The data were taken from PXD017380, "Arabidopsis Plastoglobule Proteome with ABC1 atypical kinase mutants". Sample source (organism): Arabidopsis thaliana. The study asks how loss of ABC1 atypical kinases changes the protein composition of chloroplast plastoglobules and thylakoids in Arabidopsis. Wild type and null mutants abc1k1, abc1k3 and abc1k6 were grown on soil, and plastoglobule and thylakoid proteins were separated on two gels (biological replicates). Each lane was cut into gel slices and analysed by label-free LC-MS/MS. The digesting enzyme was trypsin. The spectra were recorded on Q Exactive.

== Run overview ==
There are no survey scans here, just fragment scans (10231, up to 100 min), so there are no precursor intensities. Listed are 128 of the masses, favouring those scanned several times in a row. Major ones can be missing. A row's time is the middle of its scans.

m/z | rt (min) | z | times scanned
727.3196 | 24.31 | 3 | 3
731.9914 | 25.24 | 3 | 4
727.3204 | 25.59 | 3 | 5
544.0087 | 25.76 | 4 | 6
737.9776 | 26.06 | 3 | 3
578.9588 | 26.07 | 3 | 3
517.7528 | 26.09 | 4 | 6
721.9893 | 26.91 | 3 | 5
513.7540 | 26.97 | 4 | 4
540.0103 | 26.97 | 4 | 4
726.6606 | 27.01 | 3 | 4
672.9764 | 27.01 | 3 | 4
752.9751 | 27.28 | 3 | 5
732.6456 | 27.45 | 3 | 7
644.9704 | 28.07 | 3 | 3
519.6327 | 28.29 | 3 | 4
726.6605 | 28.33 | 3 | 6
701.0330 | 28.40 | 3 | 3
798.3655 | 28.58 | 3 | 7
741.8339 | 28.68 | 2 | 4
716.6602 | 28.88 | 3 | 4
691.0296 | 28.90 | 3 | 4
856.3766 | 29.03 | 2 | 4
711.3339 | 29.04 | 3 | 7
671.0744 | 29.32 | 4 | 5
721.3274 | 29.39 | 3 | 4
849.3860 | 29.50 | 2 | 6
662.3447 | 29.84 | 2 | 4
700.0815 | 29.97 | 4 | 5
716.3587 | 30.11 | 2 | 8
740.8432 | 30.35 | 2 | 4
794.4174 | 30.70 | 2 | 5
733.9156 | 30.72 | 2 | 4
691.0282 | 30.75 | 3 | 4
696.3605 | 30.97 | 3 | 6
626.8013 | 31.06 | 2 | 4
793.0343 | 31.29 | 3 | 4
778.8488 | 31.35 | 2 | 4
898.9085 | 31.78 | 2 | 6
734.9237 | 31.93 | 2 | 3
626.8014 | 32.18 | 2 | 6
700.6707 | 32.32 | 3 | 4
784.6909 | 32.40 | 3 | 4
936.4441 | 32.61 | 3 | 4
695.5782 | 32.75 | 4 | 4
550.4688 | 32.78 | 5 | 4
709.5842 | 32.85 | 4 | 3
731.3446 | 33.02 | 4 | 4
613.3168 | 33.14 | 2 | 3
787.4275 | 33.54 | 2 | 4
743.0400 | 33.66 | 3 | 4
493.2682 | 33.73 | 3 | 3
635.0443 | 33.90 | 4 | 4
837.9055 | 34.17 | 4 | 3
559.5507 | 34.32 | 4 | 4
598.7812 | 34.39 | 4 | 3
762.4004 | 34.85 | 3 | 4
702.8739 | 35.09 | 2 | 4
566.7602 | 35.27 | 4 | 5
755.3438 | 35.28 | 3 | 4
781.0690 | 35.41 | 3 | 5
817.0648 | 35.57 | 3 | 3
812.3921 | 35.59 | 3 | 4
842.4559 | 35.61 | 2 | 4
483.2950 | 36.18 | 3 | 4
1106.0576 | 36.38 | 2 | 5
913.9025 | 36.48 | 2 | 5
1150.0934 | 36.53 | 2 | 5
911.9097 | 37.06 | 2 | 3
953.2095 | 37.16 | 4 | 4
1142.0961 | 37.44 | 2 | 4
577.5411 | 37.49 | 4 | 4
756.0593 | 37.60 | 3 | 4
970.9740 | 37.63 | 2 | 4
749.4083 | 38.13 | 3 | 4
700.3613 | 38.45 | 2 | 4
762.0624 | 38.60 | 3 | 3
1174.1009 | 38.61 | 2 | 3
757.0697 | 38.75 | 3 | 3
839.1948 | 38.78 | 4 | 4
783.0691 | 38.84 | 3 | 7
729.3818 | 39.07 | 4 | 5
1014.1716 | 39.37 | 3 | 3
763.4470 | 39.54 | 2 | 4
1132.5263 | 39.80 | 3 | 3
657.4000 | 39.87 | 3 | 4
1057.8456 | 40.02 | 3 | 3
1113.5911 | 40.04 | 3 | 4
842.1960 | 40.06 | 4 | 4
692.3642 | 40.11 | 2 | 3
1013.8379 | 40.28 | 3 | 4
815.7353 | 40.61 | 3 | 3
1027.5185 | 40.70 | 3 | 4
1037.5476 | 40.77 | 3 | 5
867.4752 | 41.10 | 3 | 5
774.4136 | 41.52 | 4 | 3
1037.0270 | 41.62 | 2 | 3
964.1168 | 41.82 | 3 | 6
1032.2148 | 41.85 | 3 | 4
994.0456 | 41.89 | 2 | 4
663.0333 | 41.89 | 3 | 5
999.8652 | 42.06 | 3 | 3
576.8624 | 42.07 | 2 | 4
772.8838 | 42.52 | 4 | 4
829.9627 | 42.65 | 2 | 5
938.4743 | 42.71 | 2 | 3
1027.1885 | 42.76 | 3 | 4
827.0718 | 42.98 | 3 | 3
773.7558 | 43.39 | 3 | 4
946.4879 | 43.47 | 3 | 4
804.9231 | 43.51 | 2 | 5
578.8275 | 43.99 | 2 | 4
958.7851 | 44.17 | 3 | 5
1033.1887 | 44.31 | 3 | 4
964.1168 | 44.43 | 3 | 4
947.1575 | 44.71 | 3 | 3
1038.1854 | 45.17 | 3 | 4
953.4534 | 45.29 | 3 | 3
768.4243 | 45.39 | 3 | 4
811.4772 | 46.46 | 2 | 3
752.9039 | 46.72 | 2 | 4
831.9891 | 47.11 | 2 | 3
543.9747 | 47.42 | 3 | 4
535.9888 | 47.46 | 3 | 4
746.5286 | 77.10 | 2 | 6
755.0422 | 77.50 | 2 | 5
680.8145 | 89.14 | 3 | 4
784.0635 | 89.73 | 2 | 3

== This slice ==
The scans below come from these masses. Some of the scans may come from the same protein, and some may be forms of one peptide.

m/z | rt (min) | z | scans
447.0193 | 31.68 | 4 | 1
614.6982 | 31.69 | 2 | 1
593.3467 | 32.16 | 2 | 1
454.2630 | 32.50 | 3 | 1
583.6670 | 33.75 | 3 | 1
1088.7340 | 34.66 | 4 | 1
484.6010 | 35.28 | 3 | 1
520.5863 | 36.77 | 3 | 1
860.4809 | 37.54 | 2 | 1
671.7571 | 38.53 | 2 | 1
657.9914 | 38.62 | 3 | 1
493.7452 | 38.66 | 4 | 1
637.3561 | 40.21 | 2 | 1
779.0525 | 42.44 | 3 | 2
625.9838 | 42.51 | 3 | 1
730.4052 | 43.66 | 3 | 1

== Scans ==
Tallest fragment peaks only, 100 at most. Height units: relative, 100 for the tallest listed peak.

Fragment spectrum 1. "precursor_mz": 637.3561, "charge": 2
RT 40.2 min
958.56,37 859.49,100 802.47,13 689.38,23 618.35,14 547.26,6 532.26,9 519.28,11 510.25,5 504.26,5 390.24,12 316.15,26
Peptide call: DSLVGLAVEAATK [secure]
Fragment assignments: 390.24 is y4, 519.28 is y5, 618.35 is y6, 689.38 is y7, 802.47 is y8, 859.49 is y9, 958.56 is y10, 316.15 is b3

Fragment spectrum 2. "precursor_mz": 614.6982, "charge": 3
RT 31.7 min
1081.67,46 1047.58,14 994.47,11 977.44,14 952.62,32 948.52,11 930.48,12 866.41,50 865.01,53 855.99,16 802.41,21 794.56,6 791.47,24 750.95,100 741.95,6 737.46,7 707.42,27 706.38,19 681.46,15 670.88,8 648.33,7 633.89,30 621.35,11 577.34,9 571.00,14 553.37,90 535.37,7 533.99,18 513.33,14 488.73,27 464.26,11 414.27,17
Peptide call: IEVSFK[Carbamidomethyl]EGTLKPPVIK [favoured]
Fragment assignments: 553.37 is y5, 681.46 is y6, 794.56 is y7, 952.62 is y9, 1081.67 is y10, 633.89 is y11++, 707.42 is y12++, 750.95 is y13++, 865.01 is y15++, 741.95 is y13-H2O++, 791.47 is y14-H2O++, 855.99 is y15-H2O++

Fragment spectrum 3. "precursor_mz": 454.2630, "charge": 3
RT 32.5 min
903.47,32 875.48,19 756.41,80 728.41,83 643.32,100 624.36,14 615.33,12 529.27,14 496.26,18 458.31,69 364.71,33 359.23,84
Peptide call: ISRGDGGLFVLAR [probable]
Fragment assignments: 458.31 is y4, 624.36 is y12++, 529.27 is b5, 643.32 is b7, 756.41 is b8, 903.47 is b9, 615.33 is a7, 728.41 is a8, 875.48 is a9

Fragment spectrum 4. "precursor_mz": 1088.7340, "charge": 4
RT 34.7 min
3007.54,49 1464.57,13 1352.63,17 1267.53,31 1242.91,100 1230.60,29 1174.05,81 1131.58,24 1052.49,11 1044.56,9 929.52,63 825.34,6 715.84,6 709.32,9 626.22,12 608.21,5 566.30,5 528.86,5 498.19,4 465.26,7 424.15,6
Peptide call: FM[Oxidation]ESDPPRNEDEWGGEIGGETEADAGNGSAVSDPTWELKR [uncertain]
Fragment assignments: 929.52 is y7, 465.26 is y7++, 1044.56 is y8, 1131.58 is y9, 566.30 is y9++, 1052.49 is y20++, 1174.05 is y23++, 1230.60 is y24++, 1242.91 is y35+++, 424.15 is b3, 626.22 is b5, 825.34 is b13++, 608.21 is b5-H2O, 709.32 is int(PPRNED)

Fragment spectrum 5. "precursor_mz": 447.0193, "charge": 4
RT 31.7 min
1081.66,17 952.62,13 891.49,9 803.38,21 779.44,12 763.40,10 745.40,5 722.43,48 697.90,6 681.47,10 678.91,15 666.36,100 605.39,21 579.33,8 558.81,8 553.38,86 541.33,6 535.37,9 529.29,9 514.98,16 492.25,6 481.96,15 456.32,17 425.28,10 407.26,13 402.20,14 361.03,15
Peptide call: IEVSFKEGTLKPPVIK [secure]
Fragment assignments: 456.32 is y4, 553.38 is y5, 681.47 is y6, 952.62 is y9, 1081.66 is y10, 541.33 is y10++, 605.39 is y11++, 678.91 is y12++, 722.43 is y13++, 481.96 is y13+++, 514.98 is y14+++, 407.26 is int(PPVI), 492.25 is int(SFKE)

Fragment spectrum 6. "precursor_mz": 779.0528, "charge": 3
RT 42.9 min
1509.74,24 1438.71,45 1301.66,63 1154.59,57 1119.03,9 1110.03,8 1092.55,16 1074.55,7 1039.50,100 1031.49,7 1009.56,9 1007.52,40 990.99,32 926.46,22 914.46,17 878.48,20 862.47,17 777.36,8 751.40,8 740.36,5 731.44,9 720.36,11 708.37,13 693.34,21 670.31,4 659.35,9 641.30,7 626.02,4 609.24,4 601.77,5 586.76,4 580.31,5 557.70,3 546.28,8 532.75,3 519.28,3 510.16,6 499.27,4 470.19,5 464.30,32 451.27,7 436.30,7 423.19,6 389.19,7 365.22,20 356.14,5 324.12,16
Peptide call: VGTPEENVAHFFEVAQEIRY [secure]
Fragment assignments: 451.27 is y3, 580.31 is y4, 708.37 is y5, 878.48 is y7, 1007.52 is y8, 1154.59 is y9, 1301.66 is y10, 1438.71 is y11, 1509.74 is y12, 926.46 is y15++, 990.99 is y16++, 1039.50 is y17++, 693.34 is y17+++, 1110.03 is y19-NH3++

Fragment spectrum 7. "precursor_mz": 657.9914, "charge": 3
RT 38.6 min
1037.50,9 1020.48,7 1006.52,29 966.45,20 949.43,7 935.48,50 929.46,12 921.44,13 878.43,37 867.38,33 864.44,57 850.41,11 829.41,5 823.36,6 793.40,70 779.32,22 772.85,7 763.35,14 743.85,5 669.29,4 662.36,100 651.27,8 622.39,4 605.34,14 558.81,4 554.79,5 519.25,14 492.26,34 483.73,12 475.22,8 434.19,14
Peptide call: LTGITGGDQVAAAMGIYGPR + an aluminium ion in place of three protons (+23.958 Da) (site open) [uncertain]
Fragment assignments: 492.26 is y4, 605.34 is y5, 662.36 is y6, 793.40 is y7, 864.44 is y8, 935.48 is y9, 1006.52 is y10, 743.85 is y15++, 867.38 is b9, 966.45 is b10, 1037.50 is b11, 475.22 is y4-NH3, 921.44 is y19-NH3++, 949.43 is b10-NH3

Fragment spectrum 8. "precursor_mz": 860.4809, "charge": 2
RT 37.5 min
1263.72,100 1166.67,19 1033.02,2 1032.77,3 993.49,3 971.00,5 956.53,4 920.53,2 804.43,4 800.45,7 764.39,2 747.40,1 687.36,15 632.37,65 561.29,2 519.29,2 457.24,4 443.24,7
Peptide call: ALSGQPPLK[Formyl]LPFPGNR [uncertain]
Fragment assignments: 443.24 is y4, 687.36 is y6, 800.45 is y7, 956.53 is y8, 1166.67 is y10, 1263.72 is y11, 632.37 is y11++, 457.24 is b5, 920.53 is b9, 747.40 is b8-NH3

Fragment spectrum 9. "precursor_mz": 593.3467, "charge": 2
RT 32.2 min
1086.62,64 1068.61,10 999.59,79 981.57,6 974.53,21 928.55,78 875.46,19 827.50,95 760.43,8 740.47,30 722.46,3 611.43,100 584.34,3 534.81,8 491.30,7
Peptide call: VSATSEPLLLR [secure]
Fragment assignments: 611.43 is y5, 740.47 is y6, 827.50 is y7, 928.55 is y8, 999.59 is y9, 1086.62 is y10, 722.46 is y6-H2O, 981.57 is y9-H2O, 491.30 is y9-H2O++, 1068.61 is y10-H2O, 534.81 is y10-H2O++, 584.34 is parent-H2O++

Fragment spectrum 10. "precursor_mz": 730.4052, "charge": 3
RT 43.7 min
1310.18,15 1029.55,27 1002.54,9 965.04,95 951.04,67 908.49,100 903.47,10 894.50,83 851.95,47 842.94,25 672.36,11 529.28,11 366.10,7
Peptide call: ISRGDGGLFVLAREGSSLLEL [probable]
Fragment assignments: 529.28 is b5, 903.47 is b9, 1002.54 is b10, 851.95 is b17++, 908.49 is b18++, 965.04 is b19++, 1029.55 is b20++, 842.94 is b17-H2O++

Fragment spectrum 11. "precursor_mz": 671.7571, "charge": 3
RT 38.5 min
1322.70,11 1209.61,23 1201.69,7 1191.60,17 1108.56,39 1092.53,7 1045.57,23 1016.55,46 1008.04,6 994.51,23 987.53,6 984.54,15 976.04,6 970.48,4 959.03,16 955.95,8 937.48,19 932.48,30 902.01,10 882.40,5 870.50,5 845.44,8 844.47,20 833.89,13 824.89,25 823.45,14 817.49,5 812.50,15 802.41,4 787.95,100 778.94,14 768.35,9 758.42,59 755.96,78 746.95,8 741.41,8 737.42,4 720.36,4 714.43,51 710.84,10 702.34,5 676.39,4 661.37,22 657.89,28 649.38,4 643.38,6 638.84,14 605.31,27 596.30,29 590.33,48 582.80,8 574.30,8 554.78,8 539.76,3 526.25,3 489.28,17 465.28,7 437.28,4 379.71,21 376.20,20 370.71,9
Peptide call: none found

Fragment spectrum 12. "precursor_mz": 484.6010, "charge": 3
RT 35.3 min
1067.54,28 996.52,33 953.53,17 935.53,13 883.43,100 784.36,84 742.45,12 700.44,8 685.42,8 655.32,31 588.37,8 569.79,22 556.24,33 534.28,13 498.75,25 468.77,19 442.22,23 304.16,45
Peptide call: LSLAALVEVHDER [secure]
Fragment assignments: 304.16 is y2, 556.24 is y4, 655.32 is y5, 784.36 is y6, 883.43 is y7, 442.22 is y7++, 996.52 is y8, 498.75 is y8++, 1067.54 is y9, 534.28 is y9++, 569.79 is y10++

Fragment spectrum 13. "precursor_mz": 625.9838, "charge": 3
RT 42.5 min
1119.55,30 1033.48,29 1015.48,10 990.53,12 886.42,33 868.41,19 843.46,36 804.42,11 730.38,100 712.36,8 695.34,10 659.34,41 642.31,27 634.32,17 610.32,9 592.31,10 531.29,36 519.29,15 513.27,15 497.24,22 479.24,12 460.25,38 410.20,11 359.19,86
Peptide call: EIGQSLEEFLAQATPDK [probable]
Fragment assignments: 359.19 is y3, 460.25 is y4, 531.29 is y5, 659.34 is y6, 730.38 is y7, 843.46 is y8, 990.53 is y9, 886.42 is b8, 1033.48 is b9, 513.27 is y5-H2O, 642.31 is y6-NH3, 712.36 is y7-H2O, 410.20 is b4-H2O, 497.24 is b5-H2O, 610.32 is b6-H2O, 868.41 is b8-H2O, 1015.48 is b9-H2O

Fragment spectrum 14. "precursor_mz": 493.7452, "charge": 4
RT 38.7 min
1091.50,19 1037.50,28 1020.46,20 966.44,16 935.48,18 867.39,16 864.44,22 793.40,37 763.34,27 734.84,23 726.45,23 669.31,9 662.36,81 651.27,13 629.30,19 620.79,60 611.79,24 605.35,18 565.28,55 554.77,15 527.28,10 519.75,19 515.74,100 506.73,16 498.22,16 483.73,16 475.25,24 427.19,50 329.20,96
Peptide call: LTGITGGDQVAAAMGIYGPR with an aluminium ion in place of three protons (+23.958 Da); the site is not settled [uncertain]
Fragment assignments: 329.20 is y3, 605.35 is y5, 662.36 is y6, 793.40 is y7, 864.44 is y8, 935.48 is y9, 867.39 is b9, 966.44 is b10, 1037.50 is b11, 734.84 is y15-H2O++, 1020.46 is b11-NH3, 1091.50 is b12-NH3

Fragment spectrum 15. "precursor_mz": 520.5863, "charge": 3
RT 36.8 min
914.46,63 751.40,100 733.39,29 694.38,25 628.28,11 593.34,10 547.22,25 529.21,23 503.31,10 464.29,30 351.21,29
Peptide call: C[Carbamidomethyl]LADSVYGTELGFK [secure]
Fragment assignments: 351.21 is y3, 464.29 is y4, 593.34 is y5, 694.38 is y6, 751.40 is y7, 914.46 is y8, 547.22 is b5, 733.39 is y7-H2O, 529.21 is b5-H2O, 628.28 is b6-H2O

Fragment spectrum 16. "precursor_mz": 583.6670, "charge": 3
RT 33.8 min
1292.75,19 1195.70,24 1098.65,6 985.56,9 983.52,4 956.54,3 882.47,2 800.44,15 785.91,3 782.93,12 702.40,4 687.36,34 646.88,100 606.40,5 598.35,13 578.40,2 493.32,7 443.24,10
Peptide call: ALSGQPPLK[Carbamidomethyl]LPFPGNR [probable]
Fragment assignments: 443.24 is y4, 687.36 is y6, 800.44 is y7, 985.56 is y8, 1098.65 is y9, 1195.70 is y10, 598.35 is y10++, 1292.75 is y11, 646.88 is y11++, 782.93 is y14++, 702.40 is b13++, 493.32 is int(PPLK[Carbamidomethyl]), 606.40 is int(PPLK[Carbamidomethyl]L)

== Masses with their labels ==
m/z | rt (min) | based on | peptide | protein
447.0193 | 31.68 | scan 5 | IEVSFKEGTLKPPVIK | PAP3
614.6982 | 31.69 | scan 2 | IEVSFK[Carbamidomethyl]EGTLKPPVIK (uncertain) | PAP3, if the peptide is right
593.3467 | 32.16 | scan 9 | VSATSEPLLLR | HEME2
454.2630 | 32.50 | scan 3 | ISRGDGGLFVLAR | PAP3
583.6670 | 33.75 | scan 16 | ALSGQPPLK[Carbamidomethyl]LPFPGNR | PAP3
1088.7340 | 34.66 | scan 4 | FM[Oxidation]ESDPPRNEDEWGGEIGGETEADAGNGSAVSDPTWELKR (uncertain) | PAP3, if the peptide is right
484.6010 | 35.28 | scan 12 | LSLAALVEVHDER | IGPS
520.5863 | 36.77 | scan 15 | C[Carbamidomethyl]LADSVYGTELGFK | PAP3
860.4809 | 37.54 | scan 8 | ALSGQPPLK[Formyl]LPFPGNR (only a guess) | PAP3, if the peptide is right
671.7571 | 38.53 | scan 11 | unassigned | -
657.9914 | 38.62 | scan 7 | LTGITGGDQVAAAMGIYGPR, carrying an aluminium ion in place of three protons (+23.958 Da) at an undetermined site (only a guess) | At3g55800, if the peptide is right
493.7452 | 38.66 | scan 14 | LTGITGGDQVAAAMGIYGPR with an aluminium ion in place of three protons (+23.958 Da); the site is not settled (only a guess) | At3g55800, if the peptide is right
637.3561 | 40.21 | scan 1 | DSLVGLAVEAATK | At1g62640
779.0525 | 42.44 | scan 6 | VGTPEENVAHFFEVAQEIRY | HEME2
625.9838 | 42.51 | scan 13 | EIGQSLEEFLAQATPDK | At3g55800
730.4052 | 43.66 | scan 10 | ISRGDGGLFVLAREGSSLLEL | PAP3

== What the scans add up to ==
- Scans 3, 5, 10, 15 and 16: 5 peptides of Probable plastid-lipid-associated protein 3, chloroplastic (PAP3, O82291). These scans cover residues 156-169, 272-287, 325-340 and 356-376 of its 376 residues. Scans 2, 4 and 8 may belong here too.
- Scans 6 and 9: 2 peptides of Uroporphyrinogen decarboxylase 2, chloroplastic (HEME2, O22886). These scans cover residues 48-58 and 375-394 of its 394 residues.